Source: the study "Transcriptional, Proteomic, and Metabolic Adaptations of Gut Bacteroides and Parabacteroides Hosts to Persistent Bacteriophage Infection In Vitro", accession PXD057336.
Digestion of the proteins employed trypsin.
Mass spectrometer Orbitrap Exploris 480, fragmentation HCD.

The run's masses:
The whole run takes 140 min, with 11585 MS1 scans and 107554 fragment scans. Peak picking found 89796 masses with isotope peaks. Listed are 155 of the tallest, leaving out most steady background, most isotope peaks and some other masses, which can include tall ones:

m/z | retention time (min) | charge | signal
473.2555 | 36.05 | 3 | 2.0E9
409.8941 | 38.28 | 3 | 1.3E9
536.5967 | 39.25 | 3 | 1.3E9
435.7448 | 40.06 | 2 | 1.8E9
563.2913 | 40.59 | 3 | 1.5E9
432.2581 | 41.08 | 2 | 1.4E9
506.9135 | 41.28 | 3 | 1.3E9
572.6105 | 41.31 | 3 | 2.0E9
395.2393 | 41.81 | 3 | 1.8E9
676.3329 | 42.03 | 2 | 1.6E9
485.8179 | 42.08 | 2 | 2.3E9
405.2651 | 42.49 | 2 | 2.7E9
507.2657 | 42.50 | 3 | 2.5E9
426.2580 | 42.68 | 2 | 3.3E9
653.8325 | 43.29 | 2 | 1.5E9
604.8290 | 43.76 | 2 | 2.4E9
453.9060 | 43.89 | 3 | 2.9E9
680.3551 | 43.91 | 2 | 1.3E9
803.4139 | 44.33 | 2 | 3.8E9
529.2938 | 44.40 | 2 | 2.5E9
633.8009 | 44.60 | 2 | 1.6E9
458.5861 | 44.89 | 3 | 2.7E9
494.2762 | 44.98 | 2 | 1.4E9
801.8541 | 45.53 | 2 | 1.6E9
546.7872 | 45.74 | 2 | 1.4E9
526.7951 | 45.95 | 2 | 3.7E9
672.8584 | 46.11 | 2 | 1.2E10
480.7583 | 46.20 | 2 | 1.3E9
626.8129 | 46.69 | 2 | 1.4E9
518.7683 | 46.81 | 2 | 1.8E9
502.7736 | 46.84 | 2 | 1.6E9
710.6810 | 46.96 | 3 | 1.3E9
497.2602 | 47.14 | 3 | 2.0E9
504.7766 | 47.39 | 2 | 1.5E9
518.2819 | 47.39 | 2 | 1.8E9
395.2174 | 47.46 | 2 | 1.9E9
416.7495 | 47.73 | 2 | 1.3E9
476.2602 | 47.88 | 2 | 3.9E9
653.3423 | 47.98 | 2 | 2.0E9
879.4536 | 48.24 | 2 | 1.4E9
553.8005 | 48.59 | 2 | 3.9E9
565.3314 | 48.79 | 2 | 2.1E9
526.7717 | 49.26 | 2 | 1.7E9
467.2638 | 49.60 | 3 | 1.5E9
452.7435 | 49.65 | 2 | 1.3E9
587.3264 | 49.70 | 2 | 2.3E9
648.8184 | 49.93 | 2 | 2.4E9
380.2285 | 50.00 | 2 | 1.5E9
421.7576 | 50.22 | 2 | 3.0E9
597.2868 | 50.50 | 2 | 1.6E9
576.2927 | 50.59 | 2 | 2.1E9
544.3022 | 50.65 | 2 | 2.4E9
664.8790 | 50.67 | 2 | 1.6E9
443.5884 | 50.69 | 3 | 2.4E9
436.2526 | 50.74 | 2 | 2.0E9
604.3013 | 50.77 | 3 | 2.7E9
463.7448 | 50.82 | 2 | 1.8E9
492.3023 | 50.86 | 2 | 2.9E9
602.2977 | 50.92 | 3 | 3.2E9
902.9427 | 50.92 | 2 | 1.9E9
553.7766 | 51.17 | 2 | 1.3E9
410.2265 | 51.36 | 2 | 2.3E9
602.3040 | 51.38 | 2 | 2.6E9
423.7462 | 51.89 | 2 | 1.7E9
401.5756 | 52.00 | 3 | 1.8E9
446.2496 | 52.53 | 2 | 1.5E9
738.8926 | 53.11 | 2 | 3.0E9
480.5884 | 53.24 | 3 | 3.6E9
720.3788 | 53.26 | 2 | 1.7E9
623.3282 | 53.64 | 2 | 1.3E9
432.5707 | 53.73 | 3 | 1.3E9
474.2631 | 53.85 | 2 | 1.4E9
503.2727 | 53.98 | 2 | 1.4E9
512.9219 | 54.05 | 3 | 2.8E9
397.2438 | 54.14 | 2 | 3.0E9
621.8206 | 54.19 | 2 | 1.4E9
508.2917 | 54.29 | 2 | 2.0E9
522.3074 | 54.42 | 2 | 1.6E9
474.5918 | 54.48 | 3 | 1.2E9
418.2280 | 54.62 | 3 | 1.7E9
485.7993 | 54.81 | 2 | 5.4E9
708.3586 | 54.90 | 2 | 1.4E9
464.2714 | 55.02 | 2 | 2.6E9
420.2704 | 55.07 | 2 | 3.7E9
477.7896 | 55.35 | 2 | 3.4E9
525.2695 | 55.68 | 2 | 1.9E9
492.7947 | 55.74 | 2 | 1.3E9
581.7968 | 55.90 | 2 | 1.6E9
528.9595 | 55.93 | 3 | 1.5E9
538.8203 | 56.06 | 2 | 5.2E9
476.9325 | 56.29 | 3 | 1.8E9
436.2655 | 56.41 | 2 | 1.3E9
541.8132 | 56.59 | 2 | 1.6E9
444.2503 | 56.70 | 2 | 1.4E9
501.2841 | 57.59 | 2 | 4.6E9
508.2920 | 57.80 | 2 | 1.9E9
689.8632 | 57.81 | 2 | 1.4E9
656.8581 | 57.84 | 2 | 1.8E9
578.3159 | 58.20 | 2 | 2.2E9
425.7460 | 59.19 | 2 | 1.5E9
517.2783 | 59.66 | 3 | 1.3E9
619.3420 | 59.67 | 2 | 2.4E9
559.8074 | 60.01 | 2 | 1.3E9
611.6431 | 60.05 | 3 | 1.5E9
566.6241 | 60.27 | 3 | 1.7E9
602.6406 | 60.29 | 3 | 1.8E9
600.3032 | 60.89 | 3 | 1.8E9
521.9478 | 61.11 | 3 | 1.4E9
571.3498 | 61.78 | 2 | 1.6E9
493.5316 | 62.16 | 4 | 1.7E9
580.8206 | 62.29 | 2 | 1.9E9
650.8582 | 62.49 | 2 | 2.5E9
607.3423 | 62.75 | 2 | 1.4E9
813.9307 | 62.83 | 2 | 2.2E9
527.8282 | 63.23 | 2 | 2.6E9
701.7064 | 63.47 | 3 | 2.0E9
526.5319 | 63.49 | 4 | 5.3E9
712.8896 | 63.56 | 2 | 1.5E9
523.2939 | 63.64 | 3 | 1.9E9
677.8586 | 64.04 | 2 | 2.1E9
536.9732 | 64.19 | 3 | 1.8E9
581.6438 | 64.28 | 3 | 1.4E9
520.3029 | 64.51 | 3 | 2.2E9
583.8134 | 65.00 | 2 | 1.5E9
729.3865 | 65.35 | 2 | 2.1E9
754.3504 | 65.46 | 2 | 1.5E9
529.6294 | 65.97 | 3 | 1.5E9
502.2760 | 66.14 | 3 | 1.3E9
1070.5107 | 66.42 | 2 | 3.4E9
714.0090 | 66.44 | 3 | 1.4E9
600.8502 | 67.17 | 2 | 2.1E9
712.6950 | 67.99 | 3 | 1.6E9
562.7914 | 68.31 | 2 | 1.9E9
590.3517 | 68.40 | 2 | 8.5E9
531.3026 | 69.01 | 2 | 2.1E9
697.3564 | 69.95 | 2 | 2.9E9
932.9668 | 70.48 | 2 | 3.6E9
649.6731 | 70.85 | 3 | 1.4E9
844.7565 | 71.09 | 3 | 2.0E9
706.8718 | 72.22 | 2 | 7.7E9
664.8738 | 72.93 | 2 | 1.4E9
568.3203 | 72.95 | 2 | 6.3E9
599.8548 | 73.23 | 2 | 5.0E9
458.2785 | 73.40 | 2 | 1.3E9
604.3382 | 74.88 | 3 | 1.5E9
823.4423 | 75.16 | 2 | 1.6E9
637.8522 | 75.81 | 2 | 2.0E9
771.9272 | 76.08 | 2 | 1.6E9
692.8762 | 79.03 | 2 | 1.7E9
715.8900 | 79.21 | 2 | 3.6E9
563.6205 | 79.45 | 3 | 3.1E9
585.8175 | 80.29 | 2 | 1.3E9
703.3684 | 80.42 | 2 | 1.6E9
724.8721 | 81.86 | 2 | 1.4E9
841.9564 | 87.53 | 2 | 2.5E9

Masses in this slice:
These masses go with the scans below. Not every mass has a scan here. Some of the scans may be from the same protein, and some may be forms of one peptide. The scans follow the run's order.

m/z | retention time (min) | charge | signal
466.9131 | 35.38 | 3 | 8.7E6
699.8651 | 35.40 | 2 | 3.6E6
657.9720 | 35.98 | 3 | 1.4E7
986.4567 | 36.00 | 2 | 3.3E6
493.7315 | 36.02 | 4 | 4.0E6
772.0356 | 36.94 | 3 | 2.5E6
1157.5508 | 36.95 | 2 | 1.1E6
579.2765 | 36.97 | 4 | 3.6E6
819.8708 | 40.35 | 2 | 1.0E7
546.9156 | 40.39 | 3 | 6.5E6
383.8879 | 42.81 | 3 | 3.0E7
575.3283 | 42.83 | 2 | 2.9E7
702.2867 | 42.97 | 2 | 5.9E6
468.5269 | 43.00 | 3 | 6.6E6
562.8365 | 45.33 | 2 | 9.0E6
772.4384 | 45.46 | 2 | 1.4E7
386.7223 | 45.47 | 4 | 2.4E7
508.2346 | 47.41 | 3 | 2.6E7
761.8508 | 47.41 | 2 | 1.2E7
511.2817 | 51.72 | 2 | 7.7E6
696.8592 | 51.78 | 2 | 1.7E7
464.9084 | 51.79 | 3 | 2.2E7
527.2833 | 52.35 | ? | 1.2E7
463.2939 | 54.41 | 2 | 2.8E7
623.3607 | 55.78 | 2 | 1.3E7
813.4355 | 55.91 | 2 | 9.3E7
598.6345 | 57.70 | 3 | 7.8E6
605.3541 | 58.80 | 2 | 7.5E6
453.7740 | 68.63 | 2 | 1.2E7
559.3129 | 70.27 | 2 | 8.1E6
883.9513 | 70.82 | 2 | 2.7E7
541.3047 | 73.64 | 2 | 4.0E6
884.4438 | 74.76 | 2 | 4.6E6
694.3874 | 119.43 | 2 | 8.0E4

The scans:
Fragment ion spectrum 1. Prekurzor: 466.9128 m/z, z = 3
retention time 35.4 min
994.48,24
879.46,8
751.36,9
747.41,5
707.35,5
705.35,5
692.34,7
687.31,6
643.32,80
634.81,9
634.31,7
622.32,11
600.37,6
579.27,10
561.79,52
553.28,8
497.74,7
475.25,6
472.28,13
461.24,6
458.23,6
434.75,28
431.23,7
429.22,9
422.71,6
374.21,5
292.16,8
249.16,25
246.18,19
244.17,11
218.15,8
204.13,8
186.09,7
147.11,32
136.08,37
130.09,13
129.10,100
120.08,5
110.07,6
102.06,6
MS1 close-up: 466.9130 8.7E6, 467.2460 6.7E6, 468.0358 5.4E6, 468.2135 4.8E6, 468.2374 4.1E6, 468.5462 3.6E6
Rank 1: IYKDKEFEQAK
Confidence in the match: 0.99
Other possibilities: none close
Source protein: DNA gyrase/topoisomerase IV subunit A (DWX27_19895, A0A3E4KNV2, Bacteroides intestinalis)
Fragment annotation: 102.06 = imm. E; 120.08 = imm. F; 129.10 = y1-H2O; 130.09 = y1-NH3; 136.08 = imm. Y; 147.11 = y1; 218.15 = y2; 249.16 = a2; 292.16 = int. YK; 429.22 = y10(3+); 431.23 = y7-H2O(2+); 461.24 = precursor-NH3(3+); 475.25 = y4; 497.74 = y8(2+); 553.28 = y9-NH3(2+); 561.79 = y9(2+); 622.32 = y5; 634.31 = y10-H2O(2+); 634.81 = y10-NH3(2+); 643.32 = y10(2+); 751.36 = y6; 879.46 = y7; 994.48 = y8

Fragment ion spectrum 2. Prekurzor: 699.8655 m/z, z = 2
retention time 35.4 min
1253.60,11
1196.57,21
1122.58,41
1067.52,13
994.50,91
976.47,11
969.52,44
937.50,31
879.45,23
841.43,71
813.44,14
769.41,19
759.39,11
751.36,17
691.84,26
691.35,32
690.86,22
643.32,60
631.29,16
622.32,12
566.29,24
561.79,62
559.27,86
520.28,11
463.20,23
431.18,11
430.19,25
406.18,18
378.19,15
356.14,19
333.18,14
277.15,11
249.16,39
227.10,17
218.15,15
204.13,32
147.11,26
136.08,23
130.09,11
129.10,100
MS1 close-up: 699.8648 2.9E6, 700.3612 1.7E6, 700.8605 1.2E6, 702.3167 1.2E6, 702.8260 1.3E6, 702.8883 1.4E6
The same neutral mass as scan 1, in a different charge state and at about the same time. Recurring here: scan 1's y1, y2, y5, y6, y7, y9(2+) and y10(2+).
Rank 1: IYKDKEFEQAK
Confidence in the match: 0.99
Other possibilities: none close
Source protein: DNA gyrase/topoisomerase IV subunit A (DWX27_19895, A0A3E4KNV2, Bacteroides intestinalis)
Fragment annotation: 129.10 = y1-H2O; 130.09 = y1-NH3; 136.08 = imm. Y; 147.11 = y1; 218.15 = y2; 249.16 = a2; 277.15 = b2; 520.28 = b4; 561.79 = y9(2+); 622.32 = y5; 643.32 = y10(2+); 690.86 = precursor-H2O(2+); 691.35 = precursor-NH3(2+); 751.36 = y6; 879.45 = y7; 976.47 = y8-H2O; 1122.58 = y9

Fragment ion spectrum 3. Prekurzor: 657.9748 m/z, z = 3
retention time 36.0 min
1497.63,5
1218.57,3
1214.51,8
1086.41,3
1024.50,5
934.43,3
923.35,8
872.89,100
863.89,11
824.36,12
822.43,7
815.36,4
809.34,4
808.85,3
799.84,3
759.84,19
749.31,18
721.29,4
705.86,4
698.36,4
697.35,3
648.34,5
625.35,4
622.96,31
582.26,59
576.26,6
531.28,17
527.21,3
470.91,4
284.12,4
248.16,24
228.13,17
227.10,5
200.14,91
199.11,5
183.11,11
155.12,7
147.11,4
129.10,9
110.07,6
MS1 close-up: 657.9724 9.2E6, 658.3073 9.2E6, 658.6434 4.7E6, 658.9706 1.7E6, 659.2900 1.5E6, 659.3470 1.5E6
Rank 1: NLPEGNEGHSDYKPADTK
Confidence in the match: 0.99
Other possibilities: none close
Source protein: DNA gyrase/topoisomerase IV subunit A (DWX27_19895, A0A3E4KNV2, Bacteroides intestinalis)
Fragment annotation: 110.07 = imm. H; 129.10 = y1-H2O; 147.11 = y1; 199.11 = int. PE-CO; 200.14 = a2; 227.10 = int. PE; 228.13 = b2; 248.16 = y2; 284.12 = int. PEG; 527.21 = int. PEGNE; 531.28 = y5; 582.26 = y16(3+); 759.84 = y14(2+); 815.36 = y15-H2O(2+); 822.43 = y7; 824.36 = y15(2+); 863.89 = y16-H2O(2+); 872.89 = y16(2+); 1024.50 = y9; 1218.57 = y11

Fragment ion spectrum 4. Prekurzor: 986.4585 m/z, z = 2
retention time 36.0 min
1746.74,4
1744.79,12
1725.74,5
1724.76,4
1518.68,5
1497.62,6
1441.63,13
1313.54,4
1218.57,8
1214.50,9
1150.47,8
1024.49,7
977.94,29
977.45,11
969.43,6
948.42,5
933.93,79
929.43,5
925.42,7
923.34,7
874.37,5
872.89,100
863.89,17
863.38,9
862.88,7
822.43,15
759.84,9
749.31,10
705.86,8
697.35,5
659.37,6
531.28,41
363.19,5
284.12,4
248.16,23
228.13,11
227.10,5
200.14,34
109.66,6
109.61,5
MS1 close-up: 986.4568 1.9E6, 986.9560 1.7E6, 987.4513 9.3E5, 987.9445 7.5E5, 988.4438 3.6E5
The same neutral mass as scan 3, at another charge and at about the same time. The peaks in common include that scan's b2, y2, y5, y7, y9, y11, y14(2+) and y16(2+).
Rank 1: NLPEGNEGHSDYKPADTK
Confidence in the match: 0.99
Other possibilities: none close
Source protein: DNA gyrase/topoisomerase IV subunit A (DWX27_19895, A0A3E4KNV2, Bacteroides intestinalis)
Fragment annotation: 200.14 = a2; 227.10 = int. PE; 228.13 = b2; 248.16 = y2; 284.12 = int. PEG; 363.19 = y3; 531.28 = y5; 659.37 = y6; 759.84 = y14(2+); 822.43 = y7; 862.88 = b16(2+); 863.38 = b16(2+)+i; 863.89 = y16-H2O(2+); 872.89 = y16(2+); 929.43 = y17(2+); 948.42 = b9; 977.45 = precursor-H2O(2+); 977.94 = precursor-NH3(2+); 1024.49 = y9; 1150.47 = b11; 1218.57 = y11; 1313.54 = b12; 1441.63 = b13; 1518.68 = y14; 1724.76 = b16; 1744.79 = y16

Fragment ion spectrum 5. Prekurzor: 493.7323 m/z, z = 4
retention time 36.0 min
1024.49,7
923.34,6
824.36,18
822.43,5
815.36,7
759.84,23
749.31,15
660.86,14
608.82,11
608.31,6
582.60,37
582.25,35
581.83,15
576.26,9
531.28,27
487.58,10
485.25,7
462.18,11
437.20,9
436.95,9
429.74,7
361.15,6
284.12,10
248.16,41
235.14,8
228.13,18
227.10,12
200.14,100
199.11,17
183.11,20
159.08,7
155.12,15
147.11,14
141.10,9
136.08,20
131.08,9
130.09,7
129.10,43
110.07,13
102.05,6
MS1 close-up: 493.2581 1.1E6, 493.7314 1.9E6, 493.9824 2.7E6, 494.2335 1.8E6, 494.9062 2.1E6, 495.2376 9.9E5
Same neutral mass as scan 4, in a different charge state and at about the same time. Recurring here: scan 4's b2, y2, y5, y7, y9 and y14(2+).
Rank 1: NLPEGNEGHSDYKPADTK
Confidence in the match: 0.90
Other possibilities: none close
Source protein: DNA gyrase/topoisomerase IV subunit A (DWX27_19895, A0A3E4KNV2, Bacteroides intestinalis)
Fragment annotation: 102.05 = imm. E; 110.07 = imm. H; 129.10 = y1-H2O; 130.09 = y1-NH3; 136.08 = imm. Y; 147.11 = y1; 199.11 = int. PE-CO; 200.14 = a2; 227.10 = int. PE; 228.13 = b2; 248.16 = y2; 284.12 = int. PEG; 436.95 = y16(4+); 437.20 = b4-NH3; 531.28 = y5; 759.84 = y14(2+); 815.36 = y15-H2O(2+); 822.43 = y7; 824.36 = y15(2+); 1024.49 = y9

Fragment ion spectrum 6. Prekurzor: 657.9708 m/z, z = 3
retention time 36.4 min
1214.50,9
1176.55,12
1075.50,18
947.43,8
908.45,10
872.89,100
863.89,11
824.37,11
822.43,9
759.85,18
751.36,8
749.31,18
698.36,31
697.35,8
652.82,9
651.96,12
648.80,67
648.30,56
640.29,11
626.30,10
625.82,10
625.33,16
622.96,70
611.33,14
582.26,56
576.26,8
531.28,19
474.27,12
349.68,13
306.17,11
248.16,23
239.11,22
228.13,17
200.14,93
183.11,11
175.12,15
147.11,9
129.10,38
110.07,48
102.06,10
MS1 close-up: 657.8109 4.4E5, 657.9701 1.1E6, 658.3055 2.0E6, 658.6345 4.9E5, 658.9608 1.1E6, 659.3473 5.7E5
Same neutral mass as scan 5, in a different charge state and at about the same time. Recurring here: that scan's b2, y1, y2, y5, y7, y14(2+) and y15(2+).
Rank 1: NLPEGNEGHSDYKPADTK
Confidence in the match: 0.90
Other possibilities: none close
Source protein: DNA gyrase/topoisomerase IV subunit A (DWX27_19895, A0A3E4KNV2, Bacteroides intestinalis)
Fragment annotation: 102.06 = imm. E; 110.07 = imm. H; 129.10 = y1-H2O; 147.11 = y1; 200.14 = a2; 228.13 = b2; 248.16 = y2; 531.28 = y5; 582.26 = y16(3+); 759.85 = y14(2+); 822.43 = y7; 824.37 = y15(2+); 863.89 = y16-H2O(2+); 872.89 = y16(2+)

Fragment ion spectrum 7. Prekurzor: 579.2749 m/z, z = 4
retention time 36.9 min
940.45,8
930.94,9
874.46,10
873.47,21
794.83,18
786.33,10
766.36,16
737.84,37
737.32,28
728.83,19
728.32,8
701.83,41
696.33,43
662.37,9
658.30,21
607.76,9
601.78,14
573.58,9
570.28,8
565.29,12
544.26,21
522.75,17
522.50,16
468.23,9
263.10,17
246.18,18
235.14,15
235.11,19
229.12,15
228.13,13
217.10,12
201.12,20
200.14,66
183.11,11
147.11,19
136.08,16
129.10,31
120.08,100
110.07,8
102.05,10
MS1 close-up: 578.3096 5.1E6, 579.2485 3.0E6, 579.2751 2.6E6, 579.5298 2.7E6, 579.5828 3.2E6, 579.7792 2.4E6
Against scan 3, this peptide measures about 342.17 Da heavier. Shared peaks include scan 3's b2 and y1. Moved by the same mass, divided by the ion's charge: that scan's y14(2+) to 930.94 (y17(2+) here), y16(3+) to 696.33 (y19(3+) here).
Rank 1: NLPEGNEGHSDYKPADTKDVK
Confidence in the match: 0.90
Other possibilities: none close
Source protein: DNA gyrase/topoisomerase IV subunit A (DWX27_19895, A0A3E4KNV2, Bacteroides intestinalis)
Fragment annotation: 102.05 = imm. E; 110.07 = imm. H; 129.10 = y1-H2O; 136.08 = imm. Y; 147.11 = y1; 200.14 = a2; 228.13 = b2; 246.18 = y2; 522.50 = y19(4+); 522.75 = y19(4+)+i; 696.33 = y19(3+); 873.47 = y8; 930.94 = y17(2+)

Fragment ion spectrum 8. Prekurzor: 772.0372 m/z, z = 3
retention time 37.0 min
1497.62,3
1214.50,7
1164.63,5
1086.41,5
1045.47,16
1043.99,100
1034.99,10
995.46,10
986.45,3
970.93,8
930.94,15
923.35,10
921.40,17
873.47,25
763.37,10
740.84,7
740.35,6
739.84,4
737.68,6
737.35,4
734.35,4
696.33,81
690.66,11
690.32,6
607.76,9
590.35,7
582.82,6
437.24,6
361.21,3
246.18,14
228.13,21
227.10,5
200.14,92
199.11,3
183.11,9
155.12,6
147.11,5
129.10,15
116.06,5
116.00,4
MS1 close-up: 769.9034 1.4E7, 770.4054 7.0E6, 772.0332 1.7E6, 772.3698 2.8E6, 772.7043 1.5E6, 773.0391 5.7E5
Same neutral mass as scan 7, at another charge and at about the same time. Recurring here: scan 7's b2, y1, y2, y8, y17(2+) and y19(3+).
Rank 1: NLPEGNEGHSDYKPADTKDVK
Confidence in the match: 0.90
Other possibilities: none close
Source protein: DNA gyrase/topoisomerase IV subunit A (DWX27_19895, A0A3E4KNV2, Bacteroides intestinalis)
Fragment annotation: 129.10 = y1-H2O; 147.11 = y1; 199.11 = int. PE-CO; 200.14 = a2; 227.10 = int. PE; 228.13 = b2; 246.18 = y2; 361.21 = y3; 437.24 = y8(2+); 582.82 = y10(2+); 590.35 = y5; 696.33 = y19(3+); 873.47 = y8; 930.94 = y17(2+); 986.45 = y18-H2O(2+); 995.46 = y18(2+); 1034.99 = y19-H2O(2+); 1043.99 = y19(2+); 1164.63 = y10

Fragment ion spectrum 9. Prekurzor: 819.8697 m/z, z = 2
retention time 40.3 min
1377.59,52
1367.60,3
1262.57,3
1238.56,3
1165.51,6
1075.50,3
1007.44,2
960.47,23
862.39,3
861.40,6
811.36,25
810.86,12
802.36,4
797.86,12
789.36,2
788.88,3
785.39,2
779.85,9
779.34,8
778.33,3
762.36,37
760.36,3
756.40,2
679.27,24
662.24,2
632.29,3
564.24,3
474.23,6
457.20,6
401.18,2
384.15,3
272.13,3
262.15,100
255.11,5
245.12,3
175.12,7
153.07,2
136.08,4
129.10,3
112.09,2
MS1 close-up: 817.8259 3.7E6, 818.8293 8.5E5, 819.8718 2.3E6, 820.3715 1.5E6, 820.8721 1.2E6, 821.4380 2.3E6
Rank 1: DREYDVTQGTPDSR
Confidence in the match: 0.99
Other possibilities: none close
Source protein: DNA gyrase/topoisomerase IV subunit A (DWX27_19895, A0A3E4KNV2, Bacteroides intestinalis)
Fragment annotation: 112.09 = imm. R-NH3; 136.08 = imm. Y; 175.12 = y1; 245.12 = y2-NH3; 255.11 = b2-NH3; 262.15 = y2; 272.13 = b2; 384.15 = b3-NH3; 401.18 = b3; 457.20 = y4-NH3; 474.23 = y4; 564.24 = b4; 632.29 = y6; 662.24 = b5-NH3; 679.27 = b5; 760.36 = y7; 762.36 = y13(2+); 778.33 = b6; 810.86 = precursor-H2O(2+); 811.36 = precursor-NH3(2+); 861.40 = y8; 960.47 = y9; 1007.44 = b8; 1075.50 = y10; 1165.51 = b10; 1238.56 = y11; 1262.57 = b11; 1367.60 = y12; 1377.59 = b12

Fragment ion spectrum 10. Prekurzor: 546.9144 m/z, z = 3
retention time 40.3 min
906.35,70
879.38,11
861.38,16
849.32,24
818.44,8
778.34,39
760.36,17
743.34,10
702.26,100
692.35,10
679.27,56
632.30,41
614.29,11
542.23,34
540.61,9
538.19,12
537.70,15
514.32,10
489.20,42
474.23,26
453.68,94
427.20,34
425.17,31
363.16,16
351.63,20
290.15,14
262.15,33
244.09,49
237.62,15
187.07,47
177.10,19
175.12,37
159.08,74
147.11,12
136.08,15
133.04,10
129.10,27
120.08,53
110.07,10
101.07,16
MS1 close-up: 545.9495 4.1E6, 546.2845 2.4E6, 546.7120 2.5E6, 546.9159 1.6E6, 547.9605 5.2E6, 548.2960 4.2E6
The same neutral mass as scan 9, at another charge and at about the same time. Shared peaks include scan 9's b5, b6, y1, y2, y4, y6 and y7.
Rank 1: DREYDVTQGTPDSR
Confidence in the match: 0.99
Other possibilities: none close
Source protein: DNA gyrase/topoisomerase IV subunit A (DWX27_19895, A0A3E4KNV2, Bacteroides intestinalis)
Fragment annotation: 101.07 = imm. Q; 136.08 = imm. Y; 175.12 = y1; 237.62 = y4(2+); 262.15 = y2; 474.23 = y4; 614.29 = y6-H2O; 632.30 = y6; 679.27 = b5; 743.34 = y7-NH3; 760.36 = y7; 778.34 = b6; 861.38 = b7-H2O; 879.38 = b7

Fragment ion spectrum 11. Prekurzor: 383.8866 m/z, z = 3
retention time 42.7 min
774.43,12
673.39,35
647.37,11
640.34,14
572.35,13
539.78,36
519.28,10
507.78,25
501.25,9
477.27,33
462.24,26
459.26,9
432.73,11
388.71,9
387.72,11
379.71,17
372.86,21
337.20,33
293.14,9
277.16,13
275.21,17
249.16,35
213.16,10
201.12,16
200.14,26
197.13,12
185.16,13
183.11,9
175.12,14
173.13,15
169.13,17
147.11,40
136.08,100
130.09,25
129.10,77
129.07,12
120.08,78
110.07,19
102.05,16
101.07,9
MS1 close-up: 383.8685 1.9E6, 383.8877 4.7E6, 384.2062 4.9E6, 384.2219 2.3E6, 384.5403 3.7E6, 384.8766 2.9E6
Rank 1: YLVTPVSDKK
Confidence in the match: 0.50
Other possibilities: YIVTPVSDKK (0.50)
The sequence fits with Ile and with Leu.
Source protein: DNA gyrase/topoisomerase IV subunit A (DWX27_19895, A0A3E4KNV2, Bacteroides intestinalis)
Fragment annotation, taking the likeliest candidate: 129.10 = y1-H2O; 130.09 = y1-NH3; 136.08 = imm. Y; 147.11 = y1; 249.16 = a2; 275.21 = y2; 277.16 = b2; 337.20 = y6(2+); 387.72 = y7(2+); 459.26 = b4-H2O; 477.27 = b4; 673.39 = b6; 774.43 = y7

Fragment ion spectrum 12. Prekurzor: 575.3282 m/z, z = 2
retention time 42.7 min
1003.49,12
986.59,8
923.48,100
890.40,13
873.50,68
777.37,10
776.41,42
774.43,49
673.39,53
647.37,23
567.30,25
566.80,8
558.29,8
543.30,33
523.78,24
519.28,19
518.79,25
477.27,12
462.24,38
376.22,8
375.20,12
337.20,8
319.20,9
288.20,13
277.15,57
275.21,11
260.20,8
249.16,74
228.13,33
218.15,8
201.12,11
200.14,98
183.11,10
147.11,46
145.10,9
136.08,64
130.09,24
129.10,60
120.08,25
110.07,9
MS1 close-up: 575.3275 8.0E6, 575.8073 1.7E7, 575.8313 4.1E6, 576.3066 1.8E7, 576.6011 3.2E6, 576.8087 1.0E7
Rank 1: YLVTPVSDKK
Confidence in the match: 0.50
Other possibilities: YIVTPVSDKK (0.50)
The sequence fits with Ile and with Leu.
Source protein: DNA gyrase/topoisomerase IV subunit A (DWX27_19895, A0A3E4KNV2, Bacteroides intestinalis)
Fragment annotation, taking the likeliest candidate: 129.10 = y1-H2O; 130.09 = y1-NH3; 136.08 = imm. Y; 147.11 = y1; 183.11 = int. VT-H2O; 201.12 = int. VT; 249.16 = a2; 275.21 = y2; 277.15 = b2; 337.20 = y6(2+); 376.22 = b3; 477.27 = b4; 673.39 = b6; 774.43 = y7; 873.50 = y8; 986.59 = y9
Probable second peptide in the scan: NLFEKAETAK/2 at m/z 575.81, with 218.15 = y2; 228.13 = b2; 319.20 = y3; 375.20 = b3; 519.28 = y5; 647.37 = y6; 776.41 = y7; 923.48 = y8

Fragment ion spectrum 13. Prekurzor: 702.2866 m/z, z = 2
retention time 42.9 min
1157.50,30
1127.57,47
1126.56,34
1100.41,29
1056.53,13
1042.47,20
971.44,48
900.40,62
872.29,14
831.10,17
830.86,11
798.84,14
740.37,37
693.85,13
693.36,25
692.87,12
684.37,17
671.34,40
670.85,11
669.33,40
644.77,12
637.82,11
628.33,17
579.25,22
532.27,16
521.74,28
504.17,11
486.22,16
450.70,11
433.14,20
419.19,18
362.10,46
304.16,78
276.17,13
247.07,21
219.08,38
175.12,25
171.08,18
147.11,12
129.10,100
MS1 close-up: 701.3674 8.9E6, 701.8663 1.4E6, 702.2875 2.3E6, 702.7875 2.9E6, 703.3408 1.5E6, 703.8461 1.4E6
Rank 1: DMDAAC[+57.0215]AHIDER
Confidence in the match: 0.99
Other possibilities: none close
Source protein: DNA gyrase/topoisomerase IV subunit A (DWX27_19895, A0A3E4KNV2, Bacteroides intestinalis)
Fragment annotation: 175.12 = y1; 219.08 = a2; 247.07 = b2; 304.16 = y2; 362.10 = b3; 419.19 = y3; 433.14 = b4; 450.70 = y7(2+); 486.22 = y8(2+); 504.17 = b5; 521.74 = y9(2+); 532.27 = y4; 579.25 = y10(2+); 644.77 = y11(2+); 669.33 = y5; 740.37 = y6; 872.29 = b8; 900.40 = y7; 971.44 = y8; 1042.47 = y9; 1100.41 = b10; 1157.50 = y10

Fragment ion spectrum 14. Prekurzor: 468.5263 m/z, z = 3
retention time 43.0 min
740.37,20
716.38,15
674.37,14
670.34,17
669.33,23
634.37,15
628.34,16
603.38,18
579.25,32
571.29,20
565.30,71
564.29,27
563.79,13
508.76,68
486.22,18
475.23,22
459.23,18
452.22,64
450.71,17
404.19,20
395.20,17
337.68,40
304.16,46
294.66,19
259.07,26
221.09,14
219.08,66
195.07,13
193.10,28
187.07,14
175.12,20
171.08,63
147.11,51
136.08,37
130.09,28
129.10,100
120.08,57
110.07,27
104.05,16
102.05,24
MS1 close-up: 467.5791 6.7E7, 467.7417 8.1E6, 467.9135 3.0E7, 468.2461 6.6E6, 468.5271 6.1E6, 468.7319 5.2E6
Same neutral mass as scan 13, at another charge and at about the same time. Recurring here: scan 13's y1, y2, y5, y6, y7(2+), y8(2+) and y10(2+).
Rank 1: DMDAAC[+57.0215]AHIDER
Confidence in the match: 0.99
Other possibilities: none close
Source protein: DNA gyrase/topoisomerase IV subunit A (DWX27_19895, A0A3E4KNV2, Bacteroides intestinalis)
Fragment annotation: 102.05 = imm. E; 104.05 = imm. M; 110.07 = imm. H; 175.12 = y1; 219.08 = a2; 304.16 = y2; 450.71 = y7(2+); 486.22 = y8(2+); 579.25 = y10(2+); 669.33 = y5; 740.37 = y6

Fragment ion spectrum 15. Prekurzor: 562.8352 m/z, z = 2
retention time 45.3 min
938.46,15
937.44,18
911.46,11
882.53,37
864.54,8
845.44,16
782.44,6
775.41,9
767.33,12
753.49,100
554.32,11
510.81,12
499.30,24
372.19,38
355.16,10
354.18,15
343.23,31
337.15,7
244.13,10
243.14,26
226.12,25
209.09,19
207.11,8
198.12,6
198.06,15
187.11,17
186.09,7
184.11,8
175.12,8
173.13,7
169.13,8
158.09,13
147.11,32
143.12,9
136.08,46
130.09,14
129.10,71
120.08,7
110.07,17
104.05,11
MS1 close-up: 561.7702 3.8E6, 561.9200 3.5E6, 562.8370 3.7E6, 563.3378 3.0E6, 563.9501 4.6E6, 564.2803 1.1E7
Rank 1: NKEPVTLPVK
Confidence in the match: 0.90
Other possibilities: none close
Source protein: DNA gyrase/topoisomerase IV subunit A (DWX27_19895, A0A3E4KNV2, Bacteroides intestinalis)
Fragment annotation: 129.10 = y1-H2O; 130.09 = y1-NH3; 147.11 = y1; 226.12 = b2-NH3; 243.14 = b2; 343.23 = y3; 354.18 = b3-H2O; 355.16 = b3-NH3; 372.19 = b3; 554.32 = precursor-NH3(2+); 753.49 = y7; 782.44 = b7; 882.53 = y8

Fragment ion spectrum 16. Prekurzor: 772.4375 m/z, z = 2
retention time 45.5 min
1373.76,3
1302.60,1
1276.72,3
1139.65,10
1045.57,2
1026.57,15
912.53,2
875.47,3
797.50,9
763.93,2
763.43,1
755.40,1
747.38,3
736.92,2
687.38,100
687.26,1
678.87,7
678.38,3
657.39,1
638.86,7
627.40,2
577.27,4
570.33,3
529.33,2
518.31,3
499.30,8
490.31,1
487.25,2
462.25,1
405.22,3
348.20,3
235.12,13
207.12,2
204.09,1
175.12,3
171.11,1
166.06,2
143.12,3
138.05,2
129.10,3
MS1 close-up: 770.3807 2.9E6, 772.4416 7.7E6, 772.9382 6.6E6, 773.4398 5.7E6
Rank 1: AVPHINDGLKPVQR
Confidence in the match: 0.99
Other possibilities: none close
Source protein: DNA gyrase/topoisomerase IV subunit A (DWX27_19895, A0A3E4KNV2, Bacteroides intestinalis)
Fragment annotation: 143.12 = a2; 171.11 = b2; 175.12 = y1; 207.12 = int. PH-CO; 235.12 = int. PH; 348.20 = int. PHI; 405.22 = b4; 462.25 = int. PHIN; 490.31 = a5; 499.30 = y4; 518.31 = b5; 570.33 = y10(2+); 577.27 = int. PHIND; 627.40 = y5; 638.86 = y11(2+); 678.38 = y12-H2O(2+); 678.87 = y12-NH3(2+); 687.38 = y12(2+); 736.92 = y13(2+); 747.38 = b7; 763.43 = precursor-H2O(2+); 763.93 = precursor-NH3(2+); 797.50 = y7; 912.53 = y8; 1026.57 = y9; 1045.57 = b10; 1139.65 = y10; 1276.72 = y11; 1373.76 = y12

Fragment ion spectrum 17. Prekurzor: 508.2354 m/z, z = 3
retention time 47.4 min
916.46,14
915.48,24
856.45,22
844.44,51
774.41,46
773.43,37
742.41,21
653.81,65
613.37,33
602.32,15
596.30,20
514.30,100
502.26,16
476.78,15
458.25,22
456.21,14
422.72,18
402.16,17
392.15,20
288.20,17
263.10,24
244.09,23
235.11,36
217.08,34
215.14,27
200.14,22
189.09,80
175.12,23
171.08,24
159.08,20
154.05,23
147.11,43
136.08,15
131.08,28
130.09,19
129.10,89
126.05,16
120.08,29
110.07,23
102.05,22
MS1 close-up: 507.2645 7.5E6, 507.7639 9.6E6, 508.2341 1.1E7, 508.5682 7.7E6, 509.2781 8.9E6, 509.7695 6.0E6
Rank 1: SEDFEAPKDDLEK
Confidence in the match: 0.90
Other possibilities: none close
Source protein: DNA gyrase/topoisomerase IV subunit A (DWX27_19895, A0A3E4KNV2, Bacteroides intestinalis)
Fragment annotation: 102.05 = imm. E; 120.08 = imm. F; 129.10 = y1-H2O; 130.09 = y1-NH3; 147.11 = y1; 189.09 = a2; 217.08 = b2; 392.15 = int. EDF; 422.72 = y7(2+); 456.21 = int. PKDD; 458.25 = y8(2+); 596.30 = y10(2+); 653.81 = y11(2+); 844.44 = y7; 915.48 = y8
Probable second peptide in the scan: SANEVPELR/2 at m/z 507.76, with 159.08 = b2; 175.12 = y1; 288.20 = y2; 402.16 = b4; 514.30 = y4; 613.37 = y5; 742.41 = y6; 856.45 = y7

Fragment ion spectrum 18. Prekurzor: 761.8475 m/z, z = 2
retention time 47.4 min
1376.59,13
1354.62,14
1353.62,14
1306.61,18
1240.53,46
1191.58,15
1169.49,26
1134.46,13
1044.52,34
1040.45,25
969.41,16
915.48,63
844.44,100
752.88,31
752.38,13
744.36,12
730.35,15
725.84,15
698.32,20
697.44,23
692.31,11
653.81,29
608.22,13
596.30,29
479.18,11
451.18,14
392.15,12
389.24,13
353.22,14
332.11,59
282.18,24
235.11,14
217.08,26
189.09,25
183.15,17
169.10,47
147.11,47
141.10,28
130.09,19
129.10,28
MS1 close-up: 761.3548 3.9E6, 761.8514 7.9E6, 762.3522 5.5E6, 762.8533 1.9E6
Same neutral mass as scan 17, at another charge and at about the same time. Recurring here: scan 17's b2, y1, y7, y8, y10(2+) and y11(2+).
Rank 1: SEDFEAPKDDLEK
Confidence in the match: 0.99
Other possibilities: none close
Source protein: DNA gyrase/topoisomerase IV subunit A (DWX27_19895, A0A3E4KNV2, Bacteroides intestinalis)
Fragment annotation: 129.10 = y1-H2O; 130.09 = y1-NH3; 147.11 = y1; 189.09 = a2; 217.08 = b2; 332.11 = b3; 389.24 = y3; 392.15 = int. EDF; 451.18 = a4; 479.18 = b4; 596.30 = y10(2+); 608.22 = b5; 653.81 = y11(2+); 844.44 = y7; 915.48 = y8; 1044.52 = y9; 1134.46 = b10; 1191.58 = y10; 1306.61 = y11; 1376.59 = b12
Probable second peptide in the scan: APIAEANYTEDEAK/2 at m/z 761.36, with 169.10 = b2; 282.18 = b3; 353.22 = b4; 692.31 = y6; 969.41 = y8; 1040.45 = y9; 1169.49 = y10; 1240.53 = y11; 1353.62 = y12

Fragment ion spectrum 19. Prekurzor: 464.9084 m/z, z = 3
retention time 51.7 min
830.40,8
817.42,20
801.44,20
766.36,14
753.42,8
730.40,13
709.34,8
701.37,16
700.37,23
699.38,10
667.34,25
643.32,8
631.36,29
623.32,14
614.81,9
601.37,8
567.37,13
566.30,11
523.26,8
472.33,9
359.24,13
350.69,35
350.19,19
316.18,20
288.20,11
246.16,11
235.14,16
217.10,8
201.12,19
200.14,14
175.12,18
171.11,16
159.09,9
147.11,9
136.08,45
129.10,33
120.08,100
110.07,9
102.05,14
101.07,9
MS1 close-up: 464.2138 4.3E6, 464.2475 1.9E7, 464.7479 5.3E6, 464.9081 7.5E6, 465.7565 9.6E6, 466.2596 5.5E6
Rank 1: FNSDKAEELIAR
Confidence in the match: 0.99
Other possibilities: none close
Source protein: DNA gyrase/topoisomerase IV subunit A (DWX27_19895, A0A3E4KNV2, Bacteroides intestinalis)
Fragment annotation: 102.05 = imm. E; 120.08 = imm. F; 175.12 = y1; 246.16 = y2; 359.24 = y3; 472.33 = y4; 566.30 = y10(2+); 601.37 = y5; 614.81 = y11-NH3(2+); 623.32 = y11(2+); 730.40 = y6; 801.44 = y7

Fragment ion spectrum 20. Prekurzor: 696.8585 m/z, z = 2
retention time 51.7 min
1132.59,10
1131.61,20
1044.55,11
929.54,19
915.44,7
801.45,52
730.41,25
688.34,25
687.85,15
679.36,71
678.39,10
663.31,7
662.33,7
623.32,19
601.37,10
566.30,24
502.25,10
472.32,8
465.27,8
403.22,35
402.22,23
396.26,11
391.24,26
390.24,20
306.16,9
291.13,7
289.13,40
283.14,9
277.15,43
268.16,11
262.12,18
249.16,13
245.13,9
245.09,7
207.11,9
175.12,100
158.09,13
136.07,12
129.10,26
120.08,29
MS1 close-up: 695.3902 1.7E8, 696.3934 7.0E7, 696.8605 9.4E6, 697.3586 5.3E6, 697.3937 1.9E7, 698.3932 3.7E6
The same neutral mass as scan 19, at another charge and at about the same time. The peaks in common include that scan's y1, y4, y5, y6, y7, y10(2+) and y11(2+).
Rank 1: FNSDKAEELIAR
Confidence in the match: 0.99
Other possibilities: none close
Source protein: DNA gyrase/topoisomerase IV subunit A (DWX27_19895, A0A3E4KNV2, Bacteroides intestinalis)
Fragment annotation: 120.08 = imm. F; 158.09 = y1-NH3; 175.12 = y1; 245.09 = b2-NH3; 262.12 = b2; 465.27 = y8(2+); 472.32 = y4; 566.30 = y10(2+); 601.37 = y5; 623.32 = y11(2+); 663.31 = b6; 687.85 = precursor-H2O(2+); 688.34 = precursor-NH3(2+); 730.41 = y6; 801.45 = y7; 929.54 = y8; 1131.61 = y10

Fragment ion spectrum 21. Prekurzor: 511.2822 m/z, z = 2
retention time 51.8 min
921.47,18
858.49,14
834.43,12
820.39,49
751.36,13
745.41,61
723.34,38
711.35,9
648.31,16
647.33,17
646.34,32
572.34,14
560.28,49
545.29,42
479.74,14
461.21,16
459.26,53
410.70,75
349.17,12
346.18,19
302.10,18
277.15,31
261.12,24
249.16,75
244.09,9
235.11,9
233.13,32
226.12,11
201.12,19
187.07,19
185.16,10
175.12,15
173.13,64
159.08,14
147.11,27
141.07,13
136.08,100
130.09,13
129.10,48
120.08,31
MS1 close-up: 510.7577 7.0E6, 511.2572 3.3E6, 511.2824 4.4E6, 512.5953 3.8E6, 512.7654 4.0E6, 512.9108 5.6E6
Rank 1: YLVTPVSDK
Confidence in the match: 0.50
Other possibilities: YIVTPVSDK (0.50)
The sequence fits with Ile and with Leu.
Source protein: DNA gyrase/topoisomerase IV subunit A (DWX27_19895, A0A3E4KNV2, Bacteroides intestinalis)
Fragment annotation, taking the likeliest candidate: 129.10 = y1-H2O; 130.09 = y1-NH3; 136.08 = imm. Y; 147.11 = y1; 249.16 = a2; 277.15 = b2; 349.17 = y3; 459.26 = b4-H2O; 545.29 = y5; 646.34 = y6; 745.41 = y7; 858.49 = y8

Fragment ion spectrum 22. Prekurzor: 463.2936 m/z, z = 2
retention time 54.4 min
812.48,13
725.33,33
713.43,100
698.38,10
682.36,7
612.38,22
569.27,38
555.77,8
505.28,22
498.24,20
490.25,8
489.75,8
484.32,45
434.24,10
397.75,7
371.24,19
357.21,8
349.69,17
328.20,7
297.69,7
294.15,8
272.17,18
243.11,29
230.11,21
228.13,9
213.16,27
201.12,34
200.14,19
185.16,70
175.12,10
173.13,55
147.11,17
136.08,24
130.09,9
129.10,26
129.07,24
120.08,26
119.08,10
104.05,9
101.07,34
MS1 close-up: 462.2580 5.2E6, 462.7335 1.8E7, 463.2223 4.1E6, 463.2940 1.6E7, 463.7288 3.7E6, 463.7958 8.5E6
Rank 1: LVTQIVPR
Confidence in the match: 0.99
Other possibilities: none close
Source protein: N-acetylmuramic acid 6-phosphate etherase (murQ, A0A139KUQ4, Bacteroides intestinalis)
Fragment annotation: 101.07 = imm. Q; 175.12 = y1; 185.16 = a2; 213.16 = b2; 272.17 = y2; 371.24 = y3; 397.75 = y7-H2O(2+); 484.32 = y4; 612.38 = y5; 713.43 = y6
Probable second peptide in the scan: GANIAGFM[+15.9949]K/2 at m/z 462.73, with 129.07 = b2; 147.11 = y1; 243.11 = b3; 294.15 = y2; 498.24 = y4; 569.27 = y5; 682.36 = y6

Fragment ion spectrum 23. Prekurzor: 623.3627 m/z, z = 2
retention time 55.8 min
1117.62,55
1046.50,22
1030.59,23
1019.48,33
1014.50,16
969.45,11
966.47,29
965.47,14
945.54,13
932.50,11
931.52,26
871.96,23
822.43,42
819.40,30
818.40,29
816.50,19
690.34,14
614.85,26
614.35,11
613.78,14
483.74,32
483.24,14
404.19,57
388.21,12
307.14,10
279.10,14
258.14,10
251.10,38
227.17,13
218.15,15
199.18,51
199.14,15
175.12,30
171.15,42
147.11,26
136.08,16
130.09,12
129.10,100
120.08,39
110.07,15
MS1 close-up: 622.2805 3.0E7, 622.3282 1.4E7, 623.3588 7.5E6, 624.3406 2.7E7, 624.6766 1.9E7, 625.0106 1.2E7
Rank 1: KSVDNTLSLLR
Confidence in the match: 0.99
Other possibilities: none close
Source protein: DNA gyrase/topoisomerase IV subunit A (DWX27_19895, A0A3E4KNV2, Bacteroides intestinalis)
Fragment annotation: 175.12 = y1; 614.85 = precursor-NH3(2+); 816.50 = y7; 931.52 = y8; 1030.59 = y9; 1117.62 = y10

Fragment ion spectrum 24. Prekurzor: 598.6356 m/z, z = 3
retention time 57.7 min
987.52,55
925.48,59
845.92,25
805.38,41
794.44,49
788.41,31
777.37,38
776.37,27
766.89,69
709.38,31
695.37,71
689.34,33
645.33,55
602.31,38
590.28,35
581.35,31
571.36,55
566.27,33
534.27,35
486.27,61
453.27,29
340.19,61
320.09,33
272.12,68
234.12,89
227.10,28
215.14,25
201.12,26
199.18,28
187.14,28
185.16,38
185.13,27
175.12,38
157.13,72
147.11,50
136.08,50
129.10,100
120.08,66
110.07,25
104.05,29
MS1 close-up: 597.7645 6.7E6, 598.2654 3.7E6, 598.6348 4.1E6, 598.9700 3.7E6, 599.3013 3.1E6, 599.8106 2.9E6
Rank 1: NFDTIEASKVVEANEK
Confidence in the match: 0.90
Other possibilities: none close
Source protein: DNA gyrase/topoisomerase IV subunit A (DWX27_19895, A0A3E4KNV2, Bacteroides intestinalis)
Fragment annotation: 120.08 = imm. F; 129.10 = y1-H2O; 147.11 = y1; 234.12 = a2; 590.28 = y5; 602.31 = y11(2+); 689.34 = y6; 709.38 = y13(2+); 766.89 = y14(2+); 788.41 = y7

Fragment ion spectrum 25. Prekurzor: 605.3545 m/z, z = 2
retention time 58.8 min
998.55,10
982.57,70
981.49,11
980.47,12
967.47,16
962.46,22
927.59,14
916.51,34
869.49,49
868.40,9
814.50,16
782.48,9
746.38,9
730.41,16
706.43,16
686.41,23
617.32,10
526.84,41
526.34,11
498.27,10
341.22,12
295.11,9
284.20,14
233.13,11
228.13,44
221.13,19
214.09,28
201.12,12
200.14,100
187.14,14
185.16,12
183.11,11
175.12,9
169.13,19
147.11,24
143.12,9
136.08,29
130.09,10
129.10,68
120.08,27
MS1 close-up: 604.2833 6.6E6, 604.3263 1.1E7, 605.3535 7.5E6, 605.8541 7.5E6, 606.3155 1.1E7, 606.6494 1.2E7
Rank 1: NILYANVFKK
Confidence in the match: 0.90
Other possibilities: none close
Source protein: DNA gyrase/topoisomerase IV subunit A (DWX27_19895, A0A3E4KNV2, Bacteroides intestinalis)
Fragment annotation: 120.08 = imm. F; 129.10 = y1-H2O; 130.09 = y1-NH3; 136.08 = imm. Y; 147.11 = y1; 200.14 = a2; 228.13 = b2; 341.22 = b3; 706.43 = y6; 869.49 = y7; 982.57 = y8
Probable second peptide in the scan: GIIIKPLVTEK/2 at m/z 605.89, with 284.20 = b3; 686.41 = y6; 814.50 = y7; 927.59 = y8

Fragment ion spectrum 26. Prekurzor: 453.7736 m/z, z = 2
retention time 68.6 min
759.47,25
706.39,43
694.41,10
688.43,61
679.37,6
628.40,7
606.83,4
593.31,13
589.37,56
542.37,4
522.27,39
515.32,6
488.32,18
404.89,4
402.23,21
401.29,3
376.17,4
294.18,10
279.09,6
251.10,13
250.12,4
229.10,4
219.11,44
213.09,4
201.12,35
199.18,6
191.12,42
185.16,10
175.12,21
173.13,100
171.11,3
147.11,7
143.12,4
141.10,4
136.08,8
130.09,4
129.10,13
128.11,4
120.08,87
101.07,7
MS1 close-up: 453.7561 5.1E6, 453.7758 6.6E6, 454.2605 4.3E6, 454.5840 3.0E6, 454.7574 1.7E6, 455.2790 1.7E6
Rank 1: FAVTSIIR
Confidence in the match: 0.99
Other possibilities: none close
Source protein: DNA gyrase/topoisomerase IV subunit A (DWX27_19895, A0A3E4KNV2, Bacteroides intestinalis)
Fragment annotation: 120.08 = imm. F; 143.12 = int. AV-CO; 171.11 = int. AV; 173.13 = int. VT-CO; 175.12 = y1; 191.12 = a2; 201.12 = int. VT; 219.11 = b2; 401.29 = y3; 488.32 = y4; 589.37 = y5; 688.43 = y6; 759.47 = y7

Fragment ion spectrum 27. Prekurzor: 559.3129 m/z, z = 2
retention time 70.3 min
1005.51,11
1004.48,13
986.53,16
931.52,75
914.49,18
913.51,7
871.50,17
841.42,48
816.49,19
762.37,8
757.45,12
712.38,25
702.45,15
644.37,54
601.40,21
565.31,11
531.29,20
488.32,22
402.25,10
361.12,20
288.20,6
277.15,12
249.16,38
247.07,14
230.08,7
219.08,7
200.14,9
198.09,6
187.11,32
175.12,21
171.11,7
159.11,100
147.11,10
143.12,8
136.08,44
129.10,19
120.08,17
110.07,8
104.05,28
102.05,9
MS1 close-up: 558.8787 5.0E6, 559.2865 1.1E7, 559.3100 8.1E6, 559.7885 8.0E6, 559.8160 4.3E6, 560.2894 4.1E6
Against scan 23, this peptide measures about 128.10 Da lighter. The peaks in common include scan 23's y1, y7 and y8.
Rank 1: SVDNTLSLLR
Confidence in the match: 0.99
Other possibilities: none close
Source protein: DNA gyrase/topoisomerase IV subunit A (DWX27_19895, A0A3E4KNV2, Bacteroides intestinalis)
Fragment annotation: 159.11 = a2; 175.12 = y1; 187.11 = b2; 288.20 = y2; 488.32 = y4; 601.40 = y5; 702.45 = y6; 816.49 = y7; 913.51 = y8-H2O; 914.49 = y8-NH3; 931.52 = y8

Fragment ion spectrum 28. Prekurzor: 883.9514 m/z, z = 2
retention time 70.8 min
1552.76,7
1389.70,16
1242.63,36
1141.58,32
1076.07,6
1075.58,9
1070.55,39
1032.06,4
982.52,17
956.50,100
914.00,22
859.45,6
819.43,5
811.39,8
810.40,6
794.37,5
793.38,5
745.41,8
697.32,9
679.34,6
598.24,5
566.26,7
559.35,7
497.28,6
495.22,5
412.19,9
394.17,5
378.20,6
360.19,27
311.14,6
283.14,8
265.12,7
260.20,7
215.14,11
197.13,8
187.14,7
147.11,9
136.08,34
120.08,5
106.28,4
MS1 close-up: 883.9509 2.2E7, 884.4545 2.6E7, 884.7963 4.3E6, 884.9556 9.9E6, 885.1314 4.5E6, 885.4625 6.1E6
Rank 1: ITYFTANPNGEAEVIK
Confidence in the match: 0.99
Other possibilities: none close
Source protein: DNA gyrase/topoisomerase IV subunit A (DWX27_19895, A0A3E4KNV2, Bacteroides intestinalis)
Fragment annotation: 120.08 = imm. F; 136.08 = imm. Y; 147.11 = y1; 187.14 = a2; 197.13 = b2-H2O; 215.14 = b2; 260.20 = y2; 265.12 = int. TY; 283.14 = int. YF-CO; 311.14 = int. YF; 360.19 = b3-H2O; 378.20 = b3; 394.17 = int. TYF-H2O; 412.19 = int. TYF; 559.35 = y5; 679.34 = b6-H2O; 745.41 = y7; 793.38 = b7-H2O; 794.37 = b7-NH3; 859.45 = y8; 956.50 = y9; 1070.55 = y10; 1141.58 = y11; 1242.63 = y12; 1389.70 = y13; 1552.76 = y14

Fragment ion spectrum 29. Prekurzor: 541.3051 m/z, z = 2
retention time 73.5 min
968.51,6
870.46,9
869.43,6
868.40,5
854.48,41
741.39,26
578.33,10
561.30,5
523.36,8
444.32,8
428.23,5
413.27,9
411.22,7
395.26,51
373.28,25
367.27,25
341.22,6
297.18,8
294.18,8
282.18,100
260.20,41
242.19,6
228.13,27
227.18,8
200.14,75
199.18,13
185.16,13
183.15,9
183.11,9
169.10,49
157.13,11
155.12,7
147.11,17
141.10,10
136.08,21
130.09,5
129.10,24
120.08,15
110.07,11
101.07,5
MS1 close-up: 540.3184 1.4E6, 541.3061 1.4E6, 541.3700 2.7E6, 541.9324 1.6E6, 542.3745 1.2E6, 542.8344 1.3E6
Against scan 25, the neutral mass is about 128.10 Da lighter. The peaks in common include scan 25's b2, b3 and y1. Shifted by that mass: scan 25's y6 to 578.33 (y5 here), y7 to 741.39 (y6 here), y8 to 854.48 (y7 here).
Rank 1: NILYANVFK
Confidence in the match: 0.99
Other possibilities: none close
Source protein: DNA gyrase/topoisomerase IV subunit A (DWX27_19895, A0A3E4KNV2, Bacteroides intestinalis)
Fragment annotation: 120.08 = imm. F; 129.10 = y1-H2O; 130.09 = y1-NH3; 136.08 = imm. Y; 147.11 = y1; 200.14 = a2; 228.13 = b2; 294.18 = y2; 341.22 = b3; 561.30 = y5-NH3; 578.33 = y5; 741.39 = y6; 854.48 = y7

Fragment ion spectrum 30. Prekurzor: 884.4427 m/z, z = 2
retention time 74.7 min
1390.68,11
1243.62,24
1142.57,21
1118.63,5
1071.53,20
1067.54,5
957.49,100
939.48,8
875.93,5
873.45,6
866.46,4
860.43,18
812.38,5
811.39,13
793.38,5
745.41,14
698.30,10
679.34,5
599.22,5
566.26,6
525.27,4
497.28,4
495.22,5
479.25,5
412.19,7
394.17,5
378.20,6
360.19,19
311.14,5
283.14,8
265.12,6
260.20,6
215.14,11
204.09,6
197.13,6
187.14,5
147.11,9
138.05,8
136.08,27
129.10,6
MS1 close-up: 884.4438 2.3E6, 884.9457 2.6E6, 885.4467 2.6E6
Relative to scan 28, this peptide measures about 0.98 Da heavier. Shared peaks include scan 28's b2, b3, y1, y2 and y7. Shifted by that mass: that scan's y8 to 860.43, y9 to 957.49, y10 to 1071.53, y11 to 1142.57, y12 to 1243.62.
Rank 1: ITYFTANPN[+0.9840]GEAEVIK
Confidence in the match: 0.99
Other possibilities: none close
Source protein: DNA gyrase/topoisomerase IV subunit A (DWX27_19895, A0A3E4KNV2, Bacteroides intestinalis)
Fragment annotation: 129.10 = y1-H2O; 136.08 = imm. Y; 147.11 = y1; 187.14 = a2; 197.13 = b2-H2O; 215.14 = b2; 260.20 = y2; 265.12 = int. TY; 283.14 = int. YF-CO; 311.14 = int. YF; 360.19 = b3-H2O; 378.20 = b3; 394.17 = int. TYF-H2O; 412.19 = int. TYF; 479.25 = y9(2+); 497.28 = a4; 525.27 = b4; 679.34 = b6-H2O; 745.41 = y7; 793.38 = b7-H2O; 860.43 = y8; 875.93 = precursor-NH3(2+); 939.48 = y9-H2O; 957.49 = y9; 1071.53 = y10; 1142.57 = y11; 1243.62 = y12; 1390.68 = y13

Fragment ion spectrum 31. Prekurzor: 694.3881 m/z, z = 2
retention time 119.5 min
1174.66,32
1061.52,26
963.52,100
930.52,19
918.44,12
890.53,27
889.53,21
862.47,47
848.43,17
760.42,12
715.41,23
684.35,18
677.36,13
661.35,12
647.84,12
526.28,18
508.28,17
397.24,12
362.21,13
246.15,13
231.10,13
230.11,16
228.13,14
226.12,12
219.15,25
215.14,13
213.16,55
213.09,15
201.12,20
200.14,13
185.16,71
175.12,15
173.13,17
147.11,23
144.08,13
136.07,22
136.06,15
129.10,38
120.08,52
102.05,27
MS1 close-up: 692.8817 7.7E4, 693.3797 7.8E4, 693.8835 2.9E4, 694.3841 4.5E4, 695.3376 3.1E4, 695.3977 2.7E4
Rank 1: [-17.0265]-QSLITFDQILAR
Confidence in the match: 0.90
Other possibilities: none close
Source protein: Glutamate synthase [NADPH] large chain (DWZ32_01115, A0AB37MIJ3, Bacteroides intestinalis)
Fragment annotation: 120.08 = imm. F; 175.12 = y1; 246.15 = y2; 362.21 = int. ITF; 508.28 = b5-H2O; 526.28 = b5; 715.41 = y6; 862.47 = y7; 963.52 = y8

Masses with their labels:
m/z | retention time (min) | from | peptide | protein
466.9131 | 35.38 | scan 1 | IYKDKEFEQAK | DNA gyrase/topoisomerase IV subunit A (A0A3E4KNV2)
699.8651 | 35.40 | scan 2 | IYKDKEFEQAK | DNA gyrase/topoisomerase IV subunit A (A0A3E4KNV2)
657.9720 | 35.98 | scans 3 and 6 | NLPEGNEGHSDYKPADTK | DNA gyrase/topoisomerase IV subunit A (A0A3E4KNV2)
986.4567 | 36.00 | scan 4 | NLPEGNEGHSDYKPADTK | DNA gyrase/topoisomerase IV subunit A (A0A3E4KNV2)
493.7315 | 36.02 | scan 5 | NLPEGNEGHSDYKPADTK | DNA gyrase/topoisomerase IV subunit A (A0A3E4KNV2)
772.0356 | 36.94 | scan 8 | NLPEGNEGHSDYKPADTKDVK | DNA gyrase/topoisomerase IV subunit A (A0A3E4KNV2)
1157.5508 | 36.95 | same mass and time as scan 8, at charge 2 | NLPEGNEGHSDYKPADTKDVK | DNA gyrase/topoisomerase IV subunit A (A0A3E4KNV2)
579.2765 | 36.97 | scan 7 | NLPEGNEGHSDYKPADTKDVK | DNA gyrase/topoisomerase IV subunit A (A0A3E4KNV2)
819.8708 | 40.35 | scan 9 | DREYDVTQGTPDSR | DNA gyrase/topoisomerase IV subunit A (A0A3E4KNV2)
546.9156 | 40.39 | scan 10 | DREYDVTQGTPDSR | DNA gyrase/topoisomerase IV subunit A (A0A3E4KNV2)
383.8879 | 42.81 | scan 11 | YLVTPVSDKK (I or L uncertain) | DNA gyrase/topoisomerase IV subunit A (A0A3E4KNV2)
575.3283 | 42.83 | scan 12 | YLVTPVSDKK (I or L uncertain) | DNA gyrase/topoisomerase IV subunit A (A0A3E4KNV2)
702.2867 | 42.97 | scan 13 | DMDAAC[+57.0215]AHIDER | DNA gyrase/topoisomerase IV subunit A (A0A3E4KNV2)
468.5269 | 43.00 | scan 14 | DMDAAC[+57.0215]AHIDER | DNA gyrase/topoisomerase IV subunit A (A0A3E4KNV2)
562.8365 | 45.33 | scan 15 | NKEPVTLPVK | DNA gyrase/topoisomerase IV subunit A (A0A3E4KNV2)
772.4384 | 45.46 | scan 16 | AVPHINDGLKPVQR | DNA gyrase/topoisomerase IV subunit A (A0A3E4KNV2)
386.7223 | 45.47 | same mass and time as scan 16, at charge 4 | AVPHINDGLKPVQR | DNA gyrase/topoisomerase IV subunit A (A0A3E4KNV2)
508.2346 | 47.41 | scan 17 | SEDFEAPKDDLEK | DNA gyrase/topoisomerase IV subunit A (A0A3E4KNV2)
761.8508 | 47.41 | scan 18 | SEDFEAPKDDLEK | DNA gyrase/topoisomerase IV subunit A (A0A3E4KNV2)
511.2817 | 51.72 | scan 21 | YLVTPVSDK (I or L uncertain) | DNA gyrase/topoisomerase IV subunit A (A0A3E4KNV2)
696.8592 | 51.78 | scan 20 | FNSDKAEELIAR | DNA gyrase/topoisomerase IV subunit A (A0A3E4KNV2)
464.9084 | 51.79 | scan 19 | FNSDKAEELIAR | DNA gyrase/topoisomerase IV subunit A (A0A3E4KNV2)
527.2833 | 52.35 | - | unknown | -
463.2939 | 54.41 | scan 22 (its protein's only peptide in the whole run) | LVTQIVPR | murQ (rests on one peptide)
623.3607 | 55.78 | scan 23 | KSVDNTLSLLR | DNA gyrase/topoisomerase IV subunit A (A0A3E4KNV2)
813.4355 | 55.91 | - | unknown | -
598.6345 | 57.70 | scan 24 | NFDTIEASKVVEANEK | DNA gyrase/topoisomerase IV subunit A (A0A3E4KNV2)
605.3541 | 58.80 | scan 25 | NILYANVFKK | DNA gyrase/topoisomerase IV subunit A (A0A3E4KNV2)
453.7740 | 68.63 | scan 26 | FAVTSIIR | DNA gyrase/topoisomerase IV subunit A (A0A3E4KNV2)
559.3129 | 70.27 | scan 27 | SVDNTLSLLR | DNA gyrase/topoisomerase IV subunit A (A0A3E4KNV2)
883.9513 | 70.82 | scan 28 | ITYFTANPNGEAEVIK | DNA gyrase/topoisomerase IV subunit A (A0A3E4KNV2)
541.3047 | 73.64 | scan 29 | NILYANVFK | DNA gyrase/topoisomerase IV subunit A (A0A3E4KNV2)
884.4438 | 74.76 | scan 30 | ITYFTANPN[+0.9840]GEAEVIK | DNA gyrase/topoisomerase IV subunit A (A0A3E4KNV2)
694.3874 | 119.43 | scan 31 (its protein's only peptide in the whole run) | [-17.0265]-QSLITFDQILAR | Glutamate synthase [NADPH] large chain (A0AB37MIJ3) (rests on one peptide)

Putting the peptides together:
- Scans 1, 2, 3, 4, 5, 6, 7, 8, 9, 10, 11, 12, 13, 14, 15, 16, 17, 18, 19, 20, 21, 23, 24, 25, 26, 27, 28, 29 and 30: 18 peptides of DNA gyrase/topoisomerase IV subunit A (DWX27_19895, A0A3E4KNV2, Bacteroides intestinalis). These scans cover residues 2-35, 60-73, 171-180, 353-363, 391-413, 444-455, 497-512, 550-559, 564-573 and 597-634 of its 892 residues.